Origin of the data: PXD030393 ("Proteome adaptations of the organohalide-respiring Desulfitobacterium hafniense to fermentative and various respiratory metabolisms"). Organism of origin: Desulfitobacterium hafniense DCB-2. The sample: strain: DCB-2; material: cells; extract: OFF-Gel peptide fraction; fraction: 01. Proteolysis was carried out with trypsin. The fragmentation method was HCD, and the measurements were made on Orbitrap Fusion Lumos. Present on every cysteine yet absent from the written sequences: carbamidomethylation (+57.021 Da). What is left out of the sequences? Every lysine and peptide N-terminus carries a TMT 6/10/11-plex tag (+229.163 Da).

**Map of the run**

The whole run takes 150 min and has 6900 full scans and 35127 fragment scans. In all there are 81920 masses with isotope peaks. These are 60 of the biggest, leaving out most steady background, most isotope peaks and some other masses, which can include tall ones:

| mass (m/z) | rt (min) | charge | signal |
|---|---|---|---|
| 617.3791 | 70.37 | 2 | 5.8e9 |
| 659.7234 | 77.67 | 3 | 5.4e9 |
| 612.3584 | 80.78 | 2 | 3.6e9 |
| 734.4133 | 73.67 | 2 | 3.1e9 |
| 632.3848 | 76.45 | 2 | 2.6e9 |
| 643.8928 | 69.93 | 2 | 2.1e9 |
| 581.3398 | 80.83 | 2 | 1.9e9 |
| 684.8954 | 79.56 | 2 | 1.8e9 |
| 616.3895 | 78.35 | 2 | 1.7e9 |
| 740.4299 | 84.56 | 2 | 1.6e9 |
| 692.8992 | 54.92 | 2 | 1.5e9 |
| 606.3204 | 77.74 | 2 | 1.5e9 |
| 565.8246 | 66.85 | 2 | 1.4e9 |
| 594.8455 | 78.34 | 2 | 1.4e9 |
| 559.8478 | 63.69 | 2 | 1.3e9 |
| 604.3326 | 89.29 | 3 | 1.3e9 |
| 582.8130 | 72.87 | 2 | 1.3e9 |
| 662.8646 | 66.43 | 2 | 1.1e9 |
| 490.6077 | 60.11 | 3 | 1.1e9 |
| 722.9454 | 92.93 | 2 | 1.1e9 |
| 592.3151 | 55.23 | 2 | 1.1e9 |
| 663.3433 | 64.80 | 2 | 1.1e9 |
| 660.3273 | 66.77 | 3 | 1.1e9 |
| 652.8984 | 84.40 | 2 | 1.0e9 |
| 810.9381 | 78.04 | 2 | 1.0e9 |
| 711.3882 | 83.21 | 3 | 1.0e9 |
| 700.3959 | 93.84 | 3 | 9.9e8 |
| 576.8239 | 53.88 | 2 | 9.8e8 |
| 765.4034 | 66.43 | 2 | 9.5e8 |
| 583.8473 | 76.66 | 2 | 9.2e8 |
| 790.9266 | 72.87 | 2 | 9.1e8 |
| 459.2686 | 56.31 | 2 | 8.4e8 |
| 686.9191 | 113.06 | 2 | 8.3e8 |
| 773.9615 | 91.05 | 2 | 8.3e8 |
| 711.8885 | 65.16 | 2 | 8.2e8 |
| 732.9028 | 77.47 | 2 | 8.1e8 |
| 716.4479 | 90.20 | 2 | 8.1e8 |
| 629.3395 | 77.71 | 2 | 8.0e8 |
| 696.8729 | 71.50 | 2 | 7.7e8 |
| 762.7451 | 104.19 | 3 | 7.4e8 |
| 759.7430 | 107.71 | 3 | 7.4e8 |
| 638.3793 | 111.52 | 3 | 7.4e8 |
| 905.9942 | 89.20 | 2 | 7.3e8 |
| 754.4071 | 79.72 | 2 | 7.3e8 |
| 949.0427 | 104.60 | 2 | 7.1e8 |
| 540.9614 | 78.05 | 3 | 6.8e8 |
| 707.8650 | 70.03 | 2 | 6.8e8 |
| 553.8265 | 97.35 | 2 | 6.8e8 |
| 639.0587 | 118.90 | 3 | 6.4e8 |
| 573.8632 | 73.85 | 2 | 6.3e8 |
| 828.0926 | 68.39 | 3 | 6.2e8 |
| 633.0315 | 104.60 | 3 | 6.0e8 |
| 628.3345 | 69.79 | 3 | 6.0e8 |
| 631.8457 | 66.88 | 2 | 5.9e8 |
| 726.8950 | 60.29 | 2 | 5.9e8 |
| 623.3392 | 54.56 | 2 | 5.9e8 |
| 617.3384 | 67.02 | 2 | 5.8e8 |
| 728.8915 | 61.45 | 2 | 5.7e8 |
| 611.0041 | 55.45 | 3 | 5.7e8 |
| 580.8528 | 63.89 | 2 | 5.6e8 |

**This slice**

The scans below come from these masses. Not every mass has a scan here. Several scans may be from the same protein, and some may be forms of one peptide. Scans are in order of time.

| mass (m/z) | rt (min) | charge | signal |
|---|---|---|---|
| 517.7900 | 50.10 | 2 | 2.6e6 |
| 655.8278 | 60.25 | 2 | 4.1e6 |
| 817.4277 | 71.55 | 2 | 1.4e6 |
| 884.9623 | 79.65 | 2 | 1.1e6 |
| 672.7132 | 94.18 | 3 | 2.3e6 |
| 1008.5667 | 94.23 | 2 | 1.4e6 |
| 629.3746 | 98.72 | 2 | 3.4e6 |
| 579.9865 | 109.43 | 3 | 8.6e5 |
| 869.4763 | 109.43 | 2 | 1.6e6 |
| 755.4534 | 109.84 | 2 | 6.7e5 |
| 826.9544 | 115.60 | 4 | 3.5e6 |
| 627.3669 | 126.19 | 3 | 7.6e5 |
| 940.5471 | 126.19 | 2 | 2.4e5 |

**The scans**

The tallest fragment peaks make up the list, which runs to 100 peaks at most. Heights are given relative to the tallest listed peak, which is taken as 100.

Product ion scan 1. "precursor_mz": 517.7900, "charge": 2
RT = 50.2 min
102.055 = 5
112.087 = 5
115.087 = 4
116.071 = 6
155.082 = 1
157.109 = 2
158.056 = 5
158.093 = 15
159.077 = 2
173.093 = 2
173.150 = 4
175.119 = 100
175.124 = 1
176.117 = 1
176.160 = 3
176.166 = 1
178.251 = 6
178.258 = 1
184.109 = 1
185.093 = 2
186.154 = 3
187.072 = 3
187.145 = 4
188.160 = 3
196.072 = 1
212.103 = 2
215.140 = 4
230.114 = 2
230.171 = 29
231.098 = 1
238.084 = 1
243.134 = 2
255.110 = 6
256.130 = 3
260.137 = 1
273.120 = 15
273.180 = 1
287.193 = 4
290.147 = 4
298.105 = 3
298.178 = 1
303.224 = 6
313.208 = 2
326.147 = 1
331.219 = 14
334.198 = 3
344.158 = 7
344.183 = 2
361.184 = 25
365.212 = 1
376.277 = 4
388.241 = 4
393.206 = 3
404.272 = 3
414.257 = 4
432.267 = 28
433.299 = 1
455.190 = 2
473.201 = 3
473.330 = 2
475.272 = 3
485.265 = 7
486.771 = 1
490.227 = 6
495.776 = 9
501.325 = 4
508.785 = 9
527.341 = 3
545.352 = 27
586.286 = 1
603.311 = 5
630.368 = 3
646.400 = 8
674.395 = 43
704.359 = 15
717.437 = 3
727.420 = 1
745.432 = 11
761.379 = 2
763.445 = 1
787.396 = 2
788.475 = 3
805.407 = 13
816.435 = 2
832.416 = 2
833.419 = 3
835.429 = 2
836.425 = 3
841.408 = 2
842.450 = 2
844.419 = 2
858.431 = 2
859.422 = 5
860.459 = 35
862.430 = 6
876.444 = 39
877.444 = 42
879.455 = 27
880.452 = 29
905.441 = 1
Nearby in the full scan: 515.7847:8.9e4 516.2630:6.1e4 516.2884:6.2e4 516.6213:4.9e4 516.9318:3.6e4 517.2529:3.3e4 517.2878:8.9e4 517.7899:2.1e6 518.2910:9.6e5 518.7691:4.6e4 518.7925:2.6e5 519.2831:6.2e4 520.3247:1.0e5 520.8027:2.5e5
Hits:
1. TTIEADR (near certain)
From: ABC transporter, CydDC cysteine exporter (CydDC-E) family, permease/ATP-binding protein CydD (Dhaf_1312, B8G250)
What each peak is:
  175.119 y1
  290.147 y2
  361.184 y3
  490.227 y4
  603.311 y5
  704.359 y6
  331.219 b1
  432.267 b2
  545.352 b3
  674.395 b4
  745.432 b5
  860.459 b6
  157.109 y1-H2O
  158.093 y1-NH3
  273.120 y2-NH3
  344.158 y3-NH3
  473.201 y4-NH3
  586.286 y5-NH3
  414.257 b2-H2O
  527.341 b3-H2O
  727.420 b5-H2O
  842.450 b6-H2O
  303.224 a1
  404.272 a2
  646.400 a4
  717.437 a5
  508.785 parent-H2O^2
  159.077 internal AD-CO
  187.072 internal AD
  187.145 internal TI-CO
  215.140 internal TI
  243.134 internal IE
  344.183 internal TIE
  102.055 imm E
  112.087 imm R-NH3
  230.171 intact tag

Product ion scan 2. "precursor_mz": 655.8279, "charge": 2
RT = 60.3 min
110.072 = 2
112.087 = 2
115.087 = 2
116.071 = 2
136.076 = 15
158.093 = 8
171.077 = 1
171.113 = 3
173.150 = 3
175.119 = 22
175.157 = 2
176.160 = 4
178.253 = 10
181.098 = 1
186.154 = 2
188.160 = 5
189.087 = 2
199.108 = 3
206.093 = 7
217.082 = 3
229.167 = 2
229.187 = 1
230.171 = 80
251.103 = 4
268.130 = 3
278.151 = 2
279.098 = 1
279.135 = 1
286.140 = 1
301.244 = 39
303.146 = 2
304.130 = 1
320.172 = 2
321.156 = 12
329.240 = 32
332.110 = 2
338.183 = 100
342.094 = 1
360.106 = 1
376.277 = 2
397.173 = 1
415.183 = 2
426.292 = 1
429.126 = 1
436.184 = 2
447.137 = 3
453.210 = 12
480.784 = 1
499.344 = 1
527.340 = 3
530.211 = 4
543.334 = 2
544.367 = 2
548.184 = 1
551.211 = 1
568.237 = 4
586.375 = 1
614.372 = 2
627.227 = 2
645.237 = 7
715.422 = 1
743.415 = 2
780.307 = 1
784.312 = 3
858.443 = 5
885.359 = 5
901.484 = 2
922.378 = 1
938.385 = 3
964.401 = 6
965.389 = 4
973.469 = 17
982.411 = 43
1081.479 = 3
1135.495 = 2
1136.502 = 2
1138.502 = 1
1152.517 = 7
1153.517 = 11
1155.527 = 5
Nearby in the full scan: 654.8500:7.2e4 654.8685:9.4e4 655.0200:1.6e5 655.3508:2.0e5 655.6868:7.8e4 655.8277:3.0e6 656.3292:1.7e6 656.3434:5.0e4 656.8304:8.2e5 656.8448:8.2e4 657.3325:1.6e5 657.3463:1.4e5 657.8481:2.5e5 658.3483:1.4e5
Hits:
1. VPTSEDDYR (near certain)
From: Arginine repressor (argR, B8FQ41)
What each peak is:
  175.119 y1
  338.183 y2
  453.210 y3
  568.237 y4
  784.312 y6
  885.359 y7
  982.411 y8
  329.240 b1
  426.292 b2
  527.340 b3
  614.372 b4
  743.415 b5
  858.443 b6
  973.469 b7
  158.093 y1-NH3
  320.172 y2-H2O
  321.156 y2-NH3
  436.184 y3-NH3
  551.211 y4-NH3
  964.401 y8-H2O
  965.389 y8-NH3
  301.244 a1
  499.344 a3
  586.375 a4
  715.422 a5
  171.077 internal TS-H2O
  171.113 internal PT-CO
  181.098 internal PT-H2O
  189.087 internal TS
  199.108 internal PT
  217.082 internal SE
  251.103 internal DY-CO
  268.130 internal PTS-H2O
  279.098 internal DY
  286.140 internal PTS
  332.110 internal SED
  342.094 internal EDD-H2O
  360.106 internal EDD
  415.183 internal PTSE
  447.137 internal SEDD
  530.211 internal PTSED
  645.237 internal PTSEDD
  112.087 imm R-NH3
  136.076 imm Y
  230.171 intact tag

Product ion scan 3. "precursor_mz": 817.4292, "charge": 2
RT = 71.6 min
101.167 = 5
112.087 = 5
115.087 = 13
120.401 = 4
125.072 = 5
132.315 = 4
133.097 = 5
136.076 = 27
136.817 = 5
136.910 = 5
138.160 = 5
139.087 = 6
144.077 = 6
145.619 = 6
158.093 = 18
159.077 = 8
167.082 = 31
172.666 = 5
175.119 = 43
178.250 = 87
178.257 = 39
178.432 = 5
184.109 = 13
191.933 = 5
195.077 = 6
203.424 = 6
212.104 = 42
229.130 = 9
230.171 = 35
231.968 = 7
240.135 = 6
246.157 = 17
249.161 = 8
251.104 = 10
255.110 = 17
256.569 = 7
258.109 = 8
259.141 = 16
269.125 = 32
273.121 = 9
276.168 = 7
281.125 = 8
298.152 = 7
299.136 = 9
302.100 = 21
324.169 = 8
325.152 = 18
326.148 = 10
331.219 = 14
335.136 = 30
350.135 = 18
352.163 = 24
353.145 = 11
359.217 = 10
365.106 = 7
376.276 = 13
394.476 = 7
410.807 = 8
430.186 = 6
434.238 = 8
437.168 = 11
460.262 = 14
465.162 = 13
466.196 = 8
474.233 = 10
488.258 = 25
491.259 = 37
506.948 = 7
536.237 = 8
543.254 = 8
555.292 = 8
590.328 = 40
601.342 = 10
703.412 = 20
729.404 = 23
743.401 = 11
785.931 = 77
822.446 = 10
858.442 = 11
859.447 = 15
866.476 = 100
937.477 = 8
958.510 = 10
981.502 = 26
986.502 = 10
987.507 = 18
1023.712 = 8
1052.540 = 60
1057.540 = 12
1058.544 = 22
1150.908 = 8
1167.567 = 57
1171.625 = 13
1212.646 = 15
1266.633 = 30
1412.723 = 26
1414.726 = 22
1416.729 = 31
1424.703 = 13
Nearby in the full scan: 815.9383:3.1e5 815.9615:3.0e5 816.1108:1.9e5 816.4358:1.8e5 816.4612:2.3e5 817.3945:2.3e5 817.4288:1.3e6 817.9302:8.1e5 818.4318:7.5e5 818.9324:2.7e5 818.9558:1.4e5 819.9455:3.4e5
Hits:
1. EELQEQALAM(+15.99)AR (very likely)
From: short-chain-enoyl-CoA hydratase (Dhaf_2856, B8FXG0)
What each peak is:
  175.119 y1
  246.157 y2
  359.217 b1
  488.258 b2
  601.342 b3
  729.404 b4
  858.442 b5
  986.502 b6
  1057.540 b7
  158.093 y1-NH3
  229.130 y2-NH3
  331.219 a1
  460.262 a2
  958.510 a6
  112.087 imm R-NH3
  230.171 intact tag

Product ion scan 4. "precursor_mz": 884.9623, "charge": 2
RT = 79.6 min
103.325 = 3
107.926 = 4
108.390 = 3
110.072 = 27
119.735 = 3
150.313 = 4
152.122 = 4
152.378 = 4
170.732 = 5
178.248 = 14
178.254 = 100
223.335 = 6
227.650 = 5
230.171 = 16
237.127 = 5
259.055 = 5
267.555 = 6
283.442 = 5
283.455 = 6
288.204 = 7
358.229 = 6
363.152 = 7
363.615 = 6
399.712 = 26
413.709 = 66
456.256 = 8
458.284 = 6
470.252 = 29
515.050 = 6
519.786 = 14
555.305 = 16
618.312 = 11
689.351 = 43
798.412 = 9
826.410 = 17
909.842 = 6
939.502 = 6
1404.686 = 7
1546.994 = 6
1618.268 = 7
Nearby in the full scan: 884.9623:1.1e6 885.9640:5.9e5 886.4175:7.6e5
Hits: no peptide assigned

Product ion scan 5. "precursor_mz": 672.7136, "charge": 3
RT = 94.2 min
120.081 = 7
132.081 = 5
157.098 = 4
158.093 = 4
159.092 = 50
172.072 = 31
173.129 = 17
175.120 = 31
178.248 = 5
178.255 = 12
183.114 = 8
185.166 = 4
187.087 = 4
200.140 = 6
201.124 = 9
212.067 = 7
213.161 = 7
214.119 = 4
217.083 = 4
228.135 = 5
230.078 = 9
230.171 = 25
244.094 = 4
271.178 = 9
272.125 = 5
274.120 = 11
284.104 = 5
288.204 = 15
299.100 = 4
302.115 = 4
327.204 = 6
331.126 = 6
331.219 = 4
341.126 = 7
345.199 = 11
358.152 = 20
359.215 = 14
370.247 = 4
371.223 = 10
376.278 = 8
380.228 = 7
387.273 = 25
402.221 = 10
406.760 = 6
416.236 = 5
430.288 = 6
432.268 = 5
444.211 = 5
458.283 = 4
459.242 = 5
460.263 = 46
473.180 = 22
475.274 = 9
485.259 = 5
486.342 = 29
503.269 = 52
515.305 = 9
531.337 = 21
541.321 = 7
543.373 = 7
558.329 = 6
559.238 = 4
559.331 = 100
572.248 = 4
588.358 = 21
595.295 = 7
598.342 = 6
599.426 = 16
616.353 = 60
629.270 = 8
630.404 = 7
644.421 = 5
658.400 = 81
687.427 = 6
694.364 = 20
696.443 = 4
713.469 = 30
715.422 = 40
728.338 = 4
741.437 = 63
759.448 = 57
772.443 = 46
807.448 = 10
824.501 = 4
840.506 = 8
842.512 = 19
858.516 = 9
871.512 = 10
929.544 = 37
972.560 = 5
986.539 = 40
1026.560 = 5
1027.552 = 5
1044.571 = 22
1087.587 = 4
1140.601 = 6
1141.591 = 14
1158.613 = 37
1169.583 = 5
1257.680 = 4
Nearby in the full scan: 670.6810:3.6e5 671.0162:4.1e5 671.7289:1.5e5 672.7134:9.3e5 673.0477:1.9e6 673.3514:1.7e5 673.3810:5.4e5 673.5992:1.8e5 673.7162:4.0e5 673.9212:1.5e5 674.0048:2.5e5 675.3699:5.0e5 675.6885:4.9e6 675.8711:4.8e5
Hits:
1. ETVVTVNDSENLVVLR (near certain)
From: Arginine repressor (argR, B8FQ41)
What each peak is:
  175.120 y1
  288.204 y2
  387.273 y3
  486.342 y4
  599.426 y5
  713.469 y6
  842.512 y7
  929.544 y8
  1044.571 y9
  1158.613 y10
  1257.680 y11
  359.215 b1
  460.263 b2
  559.331 b3
  658.400 b4
  759.448 b5
  858.516 b6
  972.560 b7
  1087.587 b8
  158.093 y1-NH3
  271.178 y2-NH3
  370.247 y3-NH3
  696.443 y6-NH3
  824.501 y7-H2O
  1026.560 y9-H2O
  1027.552 y9-NH3
  1140.601 y10-H2O
  1141.591 y10-NH3
  541.321 b3-H2O
  741.437 b5-H2O
  840.506 b6-H2O
  331.219 a1
  432.268 a2
  531.337 a3
  630.404 a4
  173.129 internal TV-CO
  183.114 internal TV-H2O
  185.166 internal LV-CO
  200.140 internal NL-CO
  201.124 internal TV
  213.161 internal LV
  214.119 internal VN
  217.083 internal SE
  228.135 internal NL
  230.078 internal ND
  244.094 internal EN
  327.204 internal NLV
  331.126 internal SEN
  444.211 internal SENL
  230.171 intact tag

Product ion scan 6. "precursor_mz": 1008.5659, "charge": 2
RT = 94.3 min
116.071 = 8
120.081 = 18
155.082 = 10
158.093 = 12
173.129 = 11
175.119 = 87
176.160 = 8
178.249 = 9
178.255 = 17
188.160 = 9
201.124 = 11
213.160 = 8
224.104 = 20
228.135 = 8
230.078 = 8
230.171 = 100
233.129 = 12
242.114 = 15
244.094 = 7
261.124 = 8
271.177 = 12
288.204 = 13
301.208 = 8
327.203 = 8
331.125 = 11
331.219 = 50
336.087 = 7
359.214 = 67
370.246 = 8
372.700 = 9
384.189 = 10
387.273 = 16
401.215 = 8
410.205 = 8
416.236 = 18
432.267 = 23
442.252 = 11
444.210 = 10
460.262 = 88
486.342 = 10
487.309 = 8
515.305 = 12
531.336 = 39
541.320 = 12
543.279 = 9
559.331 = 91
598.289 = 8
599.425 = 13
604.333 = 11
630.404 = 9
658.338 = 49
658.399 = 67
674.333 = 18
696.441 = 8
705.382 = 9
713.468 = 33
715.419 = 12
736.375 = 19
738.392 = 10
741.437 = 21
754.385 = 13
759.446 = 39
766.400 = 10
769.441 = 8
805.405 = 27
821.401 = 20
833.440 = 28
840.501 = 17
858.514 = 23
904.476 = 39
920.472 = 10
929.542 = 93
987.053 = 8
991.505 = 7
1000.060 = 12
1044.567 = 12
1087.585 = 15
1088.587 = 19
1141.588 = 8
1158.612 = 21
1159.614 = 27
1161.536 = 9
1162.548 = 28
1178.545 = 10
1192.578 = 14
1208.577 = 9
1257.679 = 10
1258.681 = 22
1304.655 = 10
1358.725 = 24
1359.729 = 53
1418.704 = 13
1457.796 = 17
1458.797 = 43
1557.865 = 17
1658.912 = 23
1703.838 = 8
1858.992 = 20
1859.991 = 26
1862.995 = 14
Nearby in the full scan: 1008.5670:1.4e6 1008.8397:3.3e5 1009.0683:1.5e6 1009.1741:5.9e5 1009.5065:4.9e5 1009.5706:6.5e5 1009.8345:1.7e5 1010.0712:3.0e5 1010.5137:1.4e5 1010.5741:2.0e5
Same neutral mass as scan 5, in a different charge state and at about the same time. Shared peaks include scan 5's y3, y4, y5, y6, y8, y9, y10 and y11.
Hits:
1. ETVVTVNDSENLVVLR (near certain)
From: Arginine repressor (argR, B8FQ41)
What each peak is:
  175.119 y1
  288.204 y2
  387.273 y3
  486.342 y4
  599.425 y5
  713.468 y6
  929.542 y8
  1044.567 y9
  1158.612 y10
  1257.679 y11
  1358.725 y12
  1457.796 y13
  359.214 b1
  460.262 b2
  559.331 b3
  658.399 b4
  759.446 b5
  858.514 b6
  1087.585 b8
  158.093 y1-NH3
  271.177 y2-NH3
  370.246 y3-NH3
  696.441 y6-NH3
  1141.588 y10-NH3
  442.252 b2-H2O
  541.320 b3-H2O
  741.437 b5-H2O
  840.501 b6-H2O
  331.219 a1
  432.267 a2
  531.336 a3
  630.404 a4
  1000.060 parent-NH3^2
  173.129 internal TV-CO
  201.124 internal TV
  213.160 internal LV
  228.135 internal NL
  230.078 internal ND
  244.094 internal EN
  327.203 internal NLV
  331.125 internal SEN
  444.210 internal SENL
  230.171 intact tag
  1088.587 b8 13C
  1159.614 y10 13C

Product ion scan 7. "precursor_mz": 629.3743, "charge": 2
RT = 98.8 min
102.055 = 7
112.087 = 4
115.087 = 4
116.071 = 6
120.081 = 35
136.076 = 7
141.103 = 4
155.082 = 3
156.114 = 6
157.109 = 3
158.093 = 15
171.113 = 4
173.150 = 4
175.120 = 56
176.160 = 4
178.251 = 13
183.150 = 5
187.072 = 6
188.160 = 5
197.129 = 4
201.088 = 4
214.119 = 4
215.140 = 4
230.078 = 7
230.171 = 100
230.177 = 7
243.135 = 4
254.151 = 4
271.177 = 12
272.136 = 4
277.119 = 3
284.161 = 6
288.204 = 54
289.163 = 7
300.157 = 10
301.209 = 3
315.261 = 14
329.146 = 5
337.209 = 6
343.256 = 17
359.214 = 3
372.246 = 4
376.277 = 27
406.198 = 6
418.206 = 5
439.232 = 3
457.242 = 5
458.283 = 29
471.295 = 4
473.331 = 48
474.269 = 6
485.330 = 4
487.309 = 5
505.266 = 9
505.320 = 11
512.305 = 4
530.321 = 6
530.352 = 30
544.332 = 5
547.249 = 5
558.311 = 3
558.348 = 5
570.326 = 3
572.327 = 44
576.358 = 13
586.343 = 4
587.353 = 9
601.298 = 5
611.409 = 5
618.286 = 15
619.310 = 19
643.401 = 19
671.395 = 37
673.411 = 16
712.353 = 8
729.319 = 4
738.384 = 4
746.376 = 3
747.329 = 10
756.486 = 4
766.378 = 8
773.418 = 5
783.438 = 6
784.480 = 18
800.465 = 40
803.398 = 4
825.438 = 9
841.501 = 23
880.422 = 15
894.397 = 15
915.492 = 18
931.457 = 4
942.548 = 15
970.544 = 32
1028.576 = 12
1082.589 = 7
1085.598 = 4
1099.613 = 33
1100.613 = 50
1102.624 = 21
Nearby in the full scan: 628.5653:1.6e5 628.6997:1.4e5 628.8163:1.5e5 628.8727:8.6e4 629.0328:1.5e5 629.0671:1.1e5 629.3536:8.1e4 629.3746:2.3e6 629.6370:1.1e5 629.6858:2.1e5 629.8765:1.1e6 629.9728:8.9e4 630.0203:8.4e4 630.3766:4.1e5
Hits:
1. LDNVLGELR (near certain)
From: ABC transporter related (Dhaf_4261, B8FUJ6)
What each peak is:
  175.120 y1
  288.204 y2
  474.269 y4
  587.353 y5
  800.465 y7
  915.492 y8
  343.256 b1
  458.283 b2
  572.327 b3
  671.395 b4
  784.480 b5
  841.501 b6
  970.544 b7
  157.109 y1-H2O
  158.093 y1-NH3
  271.177 y2-NH3
  457.242 y4-NH3
  570.326 y5-NH3
  783.438 y7-NH3
  315.261 a1
  544.332 a3
  643.401 a4
  756.486 a5
  942.548 a7
  300.157 internal LGE
  329.146 internal DNV
  102.055 imm E
  112.087 imm R-NH3
  230.171 intact tag

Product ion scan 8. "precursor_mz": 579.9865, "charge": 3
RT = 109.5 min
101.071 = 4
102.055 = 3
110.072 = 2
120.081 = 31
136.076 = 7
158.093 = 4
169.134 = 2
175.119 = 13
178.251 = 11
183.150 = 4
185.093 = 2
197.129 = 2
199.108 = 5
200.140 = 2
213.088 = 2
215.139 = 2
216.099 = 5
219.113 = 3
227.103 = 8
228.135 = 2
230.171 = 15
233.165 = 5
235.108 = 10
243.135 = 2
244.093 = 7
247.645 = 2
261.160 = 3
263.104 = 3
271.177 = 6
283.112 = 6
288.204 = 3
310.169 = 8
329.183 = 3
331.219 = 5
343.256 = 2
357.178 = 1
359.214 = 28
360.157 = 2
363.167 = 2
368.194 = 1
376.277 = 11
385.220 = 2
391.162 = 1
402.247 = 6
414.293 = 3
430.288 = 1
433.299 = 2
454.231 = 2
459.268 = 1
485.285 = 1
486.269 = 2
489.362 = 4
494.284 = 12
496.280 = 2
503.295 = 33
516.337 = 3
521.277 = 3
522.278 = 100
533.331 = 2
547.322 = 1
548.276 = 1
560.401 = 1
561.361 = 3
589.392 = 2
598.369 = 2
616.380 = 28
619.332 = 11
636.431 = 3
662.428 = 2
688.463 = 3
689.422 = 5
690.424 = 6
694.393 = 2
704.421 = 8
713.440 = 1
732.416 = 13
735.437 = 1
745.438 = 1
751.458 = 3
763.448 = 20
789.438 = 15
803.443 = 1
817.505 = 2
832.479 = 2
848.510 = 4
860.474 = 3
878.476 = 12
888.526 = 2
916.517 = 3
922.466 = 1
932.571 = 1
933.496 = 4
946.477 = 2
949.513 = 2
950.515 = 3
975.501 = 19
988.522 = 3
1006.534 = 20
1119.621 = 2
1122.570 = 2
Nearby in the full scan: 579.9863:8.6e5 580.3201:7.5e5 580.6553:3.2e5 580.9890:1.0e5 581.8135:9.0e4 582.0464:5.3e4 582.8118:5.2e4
Hits:
1. EYPIGADFLTNLR (near certain)
From: ABC transporter related (Dhaf_4261, B8FUJ6)
What each peak is:
  175.119 y1
  288.204 y2
  402.247 y3
  503.295 y4
  616.380 y5
  763.448 y6
  878.476 y7
  949.513 y8
  1006.534 y9
  1119.621 y10
  359.214 b1
  522.278 b2
  619.332 b3
  732.416 b4
  789.438 b5
  860.474 b6
  975.501 b7
  1122.570 b8
  158.093 y1-NH3
  271.177 y2-NH3
  385.220 y3-NH3
  485.285 y4-H2O
  486.269 y4-NH3
  598.369 y5-H2O
  745.438 y6-H2O
  988.522 y9-H2O
  331.219 a1
  494.284 a2
  704.421 a4
  832.479 a6
  197.129 internal LT-H2O
  200.140 internal NL-CO
  215.139 internal LT
  216.099 internal TN
  228.135 internal NL
  233.165 internal FL-CO
  235.108 internal DF-CO
  244.093 internal GAD
  261.160 internal FL
  263.104 internal DF
  329.183 internal LTN
  357.178 internal IGAD
  391.162 internal GADF
  454.231 internal PIGAD
  102.055 imm E
  120.081 imm F
  136.076 imm Y
  230.171 intact tag
  950.515 y8 13C

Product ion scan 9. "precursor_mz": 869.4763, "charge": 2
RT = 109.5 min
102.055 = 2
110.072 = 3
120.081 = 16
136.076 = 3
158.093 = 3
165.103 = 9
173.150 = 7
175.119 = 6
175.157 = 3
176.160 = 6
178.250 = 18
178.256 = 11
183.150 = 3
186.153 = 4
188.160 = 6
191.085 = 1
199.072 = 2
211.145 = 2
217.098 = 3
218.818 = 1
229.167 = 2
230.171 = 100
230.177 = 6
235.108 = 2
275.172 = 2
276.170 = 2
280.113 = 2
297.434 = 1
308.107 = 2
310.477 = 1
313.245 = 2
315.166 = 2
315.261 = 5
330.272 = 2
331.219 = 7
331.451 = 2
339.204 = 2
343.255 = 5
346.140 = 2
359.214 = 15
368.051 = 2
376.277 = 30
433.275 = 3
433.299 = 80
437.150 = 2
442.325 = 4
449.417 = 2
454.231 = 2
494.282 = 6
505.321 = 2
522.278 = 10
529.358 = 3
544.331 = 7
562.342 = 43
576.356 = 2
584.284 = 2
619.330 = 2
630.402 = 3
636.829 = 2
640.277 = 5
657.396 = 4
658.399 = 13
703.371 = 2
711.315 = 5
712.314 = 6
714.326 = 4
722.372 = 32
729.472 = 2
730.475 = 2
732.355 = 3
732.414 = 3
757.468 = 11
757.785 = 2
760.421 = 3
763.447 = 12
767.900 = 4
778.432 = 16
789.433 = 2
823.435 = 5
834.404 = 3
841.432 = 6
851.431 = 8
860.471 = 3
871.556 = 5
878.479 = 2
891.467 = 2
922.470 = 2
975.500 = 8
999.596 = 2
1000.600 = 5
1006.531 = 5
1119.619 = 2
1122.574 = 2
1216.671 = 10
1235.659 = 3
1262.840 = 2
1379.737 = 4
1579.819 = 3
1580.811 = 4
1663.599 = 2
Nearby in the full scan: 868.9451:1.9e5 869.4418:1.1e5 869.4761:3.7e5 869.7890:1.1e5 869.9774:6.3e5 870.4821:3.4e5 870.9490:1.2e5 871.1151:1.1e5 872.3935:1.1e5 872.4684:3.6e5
Same neutral mass as scan 8, in a different charge state and at about the same time. Shared peaks include that scan's b6, b7, b8, y1, y6, y7, y9 and y10.
Hits:
1. EYPIGADFLTNLR (near certain)
From: ABC transporter related (Dhaf_4261, B8FUJ6)
What each peak is:
  175.119 y1
  763.447 y6
  878.479 y7
  1006.531 y9
  1119.619 y10
  1216.671 y11
  1379.737 y12
  359.214 b1
  522.278 b2
  619.330 b3
  732.414 b4
  789.433 b5
  860.471 b6
  975.500 b7
  1122.574 b8
  1235.659 b9
  158.093 y1-NH3
  331.219 a1
  494.282 a2
  102.055 imm E
  120.081 imm F
  136.076 imm Y
  230.171 intact tag

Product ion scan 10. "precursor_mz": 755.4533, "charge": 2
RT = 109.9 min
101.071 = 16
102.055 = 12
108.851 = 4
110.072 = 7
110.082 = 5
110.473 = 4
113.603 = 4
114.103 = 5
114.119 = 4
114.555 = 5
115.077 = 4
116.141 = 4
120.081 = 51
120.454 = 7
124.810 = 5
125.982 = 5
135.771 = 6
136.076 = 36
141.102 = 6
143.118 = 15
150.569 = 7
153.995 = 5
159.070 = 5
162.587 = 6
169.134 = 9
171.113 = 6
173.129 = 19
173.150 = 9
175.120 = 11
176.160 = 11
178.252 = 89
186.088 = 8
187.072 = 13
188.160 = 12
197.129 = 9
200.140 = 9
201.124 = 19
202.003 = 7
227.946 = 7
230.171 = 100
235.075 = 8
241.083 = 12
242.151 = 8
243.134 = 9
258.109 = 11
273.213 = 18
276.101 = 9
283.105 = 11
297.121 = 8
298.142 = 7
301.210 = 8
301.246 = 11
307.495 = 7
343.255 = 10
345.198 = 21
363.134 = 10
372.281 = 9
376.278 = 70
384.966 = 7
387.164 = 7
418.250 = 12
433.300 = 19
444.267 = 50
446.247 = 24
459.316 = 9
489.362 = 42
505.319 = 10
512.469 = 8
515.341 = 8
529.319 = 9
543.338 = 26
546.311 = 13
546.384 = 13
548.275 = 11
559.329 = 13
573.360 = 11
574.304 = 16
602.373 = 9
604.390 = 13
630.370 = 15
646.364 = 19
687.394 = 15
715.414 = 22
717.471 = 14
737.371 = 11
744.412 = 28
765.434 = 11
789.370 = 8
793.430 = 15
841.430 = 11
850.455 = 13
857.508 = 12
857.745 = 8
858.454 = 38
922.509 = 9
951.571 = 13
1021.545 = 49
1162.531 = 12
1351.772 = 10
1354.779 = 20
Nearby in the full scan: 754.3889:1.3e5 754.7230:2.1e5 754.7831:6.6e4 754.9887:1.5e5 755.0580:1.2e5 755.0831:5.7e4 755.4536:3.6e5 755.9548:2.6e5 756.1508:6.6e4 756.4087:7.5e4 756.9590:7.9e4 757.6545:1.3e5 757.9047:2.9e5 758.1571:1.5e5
Hits:
1. DTLSFLDLK (near certain)
From: DNA methylase N-4/N-6 domain-containing protein (Dhaf_0642, B8FV61)
What each peak is:
  376.278 y1
  489.362 y2
  604.390 y3
  717.471 y4
  951.571 y6
  345.198 b1
  446.247 b2
  559.329 b3
  646.364 b4
  793.430 b5
  1021.545 b7
  418.250 a2
  765.434 a5
  120.081 imm F
  230.171 intact tag

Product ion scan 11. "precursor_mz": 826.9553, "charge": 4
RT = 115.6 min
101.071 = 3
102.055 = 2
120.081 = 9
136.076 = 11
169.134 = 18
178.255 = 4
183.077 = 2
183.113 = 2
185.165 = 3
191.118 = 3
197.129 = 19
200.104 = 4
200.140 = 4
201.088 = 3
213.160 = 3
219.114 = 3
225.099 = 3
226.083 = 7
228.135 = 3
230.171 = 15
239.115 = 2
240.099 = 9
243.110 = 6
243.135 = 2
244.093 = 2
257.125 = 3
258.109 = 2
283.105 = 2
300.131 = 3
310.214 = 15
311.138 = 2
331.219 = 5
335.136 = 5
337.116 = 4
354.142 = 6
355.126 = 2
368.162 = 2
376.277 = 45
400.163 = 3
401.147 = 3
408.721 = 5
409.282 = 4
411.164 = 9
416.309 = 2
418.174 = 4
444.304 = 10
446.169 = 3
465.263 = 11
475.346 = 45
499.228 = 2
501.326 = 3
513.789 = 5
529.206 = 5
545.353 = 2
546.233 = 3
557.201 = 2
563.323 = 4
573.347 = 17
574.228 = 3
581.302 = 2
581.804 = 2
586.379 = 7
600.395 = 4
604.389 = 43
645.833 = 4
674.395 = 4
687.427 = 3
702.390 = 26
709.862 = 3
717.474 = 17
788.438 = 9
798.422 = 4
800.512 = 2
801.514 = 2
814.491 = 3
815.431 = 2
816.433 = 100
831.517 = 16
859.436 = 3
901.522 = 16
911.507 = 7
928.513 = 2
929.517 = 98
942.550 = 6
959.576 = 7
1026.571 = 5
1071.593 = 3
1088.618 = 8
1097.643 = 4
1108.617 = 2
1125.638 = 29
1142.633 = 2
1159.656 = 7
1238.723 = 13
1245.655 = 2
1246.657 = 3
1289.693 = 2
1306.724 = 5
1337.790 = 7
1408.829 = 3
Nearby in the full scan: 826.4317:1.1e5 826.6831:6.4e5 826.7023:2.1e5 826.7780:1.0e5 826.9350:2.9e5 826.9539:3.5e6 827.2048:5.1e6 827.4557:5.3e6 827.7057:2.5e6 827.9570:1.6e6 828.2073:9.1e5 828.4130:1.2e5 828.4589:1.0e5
Hits: no confident match

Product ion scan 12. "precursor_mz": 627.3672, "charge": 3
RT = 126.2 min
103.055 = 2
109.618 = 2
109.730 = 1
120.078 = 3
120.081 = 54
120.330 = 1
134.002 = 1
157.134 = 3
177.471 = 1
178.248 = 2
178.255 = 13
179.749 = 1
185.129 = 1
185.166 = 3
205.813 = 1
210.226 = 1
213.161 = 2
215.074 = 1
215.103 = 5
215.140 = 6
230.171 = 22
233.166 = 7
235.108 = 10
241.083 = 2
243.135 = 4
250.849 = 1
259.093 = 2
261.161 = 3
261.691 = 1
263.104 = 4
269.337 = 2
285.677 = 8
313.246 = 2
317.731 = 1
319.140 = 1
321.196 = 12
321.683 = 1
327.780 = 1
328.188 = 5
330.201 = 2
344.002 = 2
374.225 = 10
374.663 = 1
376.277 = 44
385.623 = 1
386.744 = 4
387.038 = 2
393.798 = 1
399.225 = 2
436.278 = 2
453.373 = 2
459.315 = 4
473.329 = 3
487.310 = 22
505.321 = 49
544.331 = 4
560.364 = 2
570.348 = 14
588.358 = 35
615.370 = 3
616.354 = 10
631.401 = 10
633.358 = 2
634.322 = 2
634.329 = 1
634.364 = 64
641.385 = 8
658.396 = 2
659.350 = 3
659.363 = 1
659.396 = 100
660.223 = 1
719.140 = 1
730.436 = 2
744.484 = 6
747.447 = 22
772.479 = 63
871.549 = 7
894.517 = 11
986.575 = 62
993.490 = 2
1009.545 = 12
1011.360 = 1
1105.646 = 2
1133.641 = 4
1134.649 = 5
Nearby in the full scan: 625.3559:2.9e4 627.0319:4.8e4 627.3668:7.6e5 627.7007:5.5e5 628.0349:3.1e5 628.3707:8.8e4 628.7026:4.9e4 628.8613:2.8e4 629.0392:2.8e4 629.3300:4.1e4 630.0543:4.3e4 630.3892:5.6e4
Hits:
1. GSLTALVDFLEEK (near certain)
From: Transcriptional regulator, MarR family (Dhaf_2650, B8FW64)
What each peak is:
  376.277 y1
  505.321 y2
  634.364 y3
  747.447 y4
  894.517 y5
  1009.545 y6
  374.225 b2
  487.310 b3
  588.358 b4
  659.396 b5
  772.479 b6
  871.549 b7
  986.575 b8
  1133.641 b9
  616.354 y3-H2O
  570.348 b4-H2O
  641.385 b5-H2O
  459.315 a3
  560.364 a4
  631.401 a5
  744.484 a6
  1105.646 a9
  157.134 internal AL-CO
  185.129 internal AL
  185.166 internal LV-CO
  213.161 internal LV
  215.103 internal VD
  215.140 internal LT
  233.166 internal FL-CO
  235.108 internal DF-CO
  241.083 internal EE-H2O
  243.135 internal LE
  259.093 internal EE
  261.161 internal FL
  263.104 internal DF
  328.188 internal LVD
  399.225 internal ALVD
  120.081 imm F
  230.171 intact tag
  1134.649 b9 13C

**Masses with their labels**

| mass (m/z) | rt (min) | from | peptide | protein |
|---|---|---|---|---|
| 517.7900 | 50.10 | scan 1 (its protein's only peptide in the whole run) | TTIEADR | ABC transporter, CydDC cysteine exporter (CydDC-E) family, permease/ATP-binding protein CydD (B8G250) (rests on one peptide) |
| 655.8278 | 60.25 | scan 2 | VPTSEDDYR | argR |
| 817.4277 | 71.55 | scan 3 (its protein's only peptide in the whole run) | EELQEQALAM(+15.99)AR | short-chain-enoyl-CoA hydratase (B8FXG0) (rests on one peptide) |
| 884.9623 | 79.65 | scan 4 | not assigned | - |
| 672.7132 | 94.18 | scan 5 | ETVVTVNDSENLVVLR | argR |
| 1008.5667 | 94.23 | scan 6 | ETVVTVNDSENLVVLR | argR |
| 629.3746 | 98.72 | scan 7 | LDNVLGELR | ABC transporter related (B8FUJ6) |
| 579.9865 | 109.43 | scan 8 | EYPIGADFLTNLR | ABC transporter related (B8FUJ6) |
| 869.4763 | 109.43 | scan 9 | EYPIGADFLTNLR | ABC transporter related (B8FUJ6) |
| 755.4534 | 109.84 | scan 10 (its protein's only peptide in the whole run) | DTLSFLDLK | DNA methylase N-4/N-6 domain-containing protein (B8FV61) (rests on one peptide) |
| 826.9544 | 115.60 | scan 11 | not assigned | - |
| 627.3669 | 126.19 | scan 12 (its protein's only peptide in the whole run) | GSLTALVDFLEEK | Transcriptional regulator, MarR family (B8FW64) (rests on one peptide) |
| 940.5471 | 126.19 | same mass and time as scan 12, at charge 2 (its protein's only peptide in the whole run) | GSLTALVDFLEEK | Transcriptional regulator, MarR family (B8FW64) (rests on one peptide) |

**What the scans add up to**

- Scans 2, 5 and 6: 2 peptides of Arginine repressor (argR, B8FQ41). These scans cover residues 52-60 and 82-97 of its 150 residues.
- Scans 7, 8 and 9: 2 peptides of ABC transporter related (Dhaf_4261, B8FUJ6). These scans cover residues 21-33 and 316-324 of its 343 residues.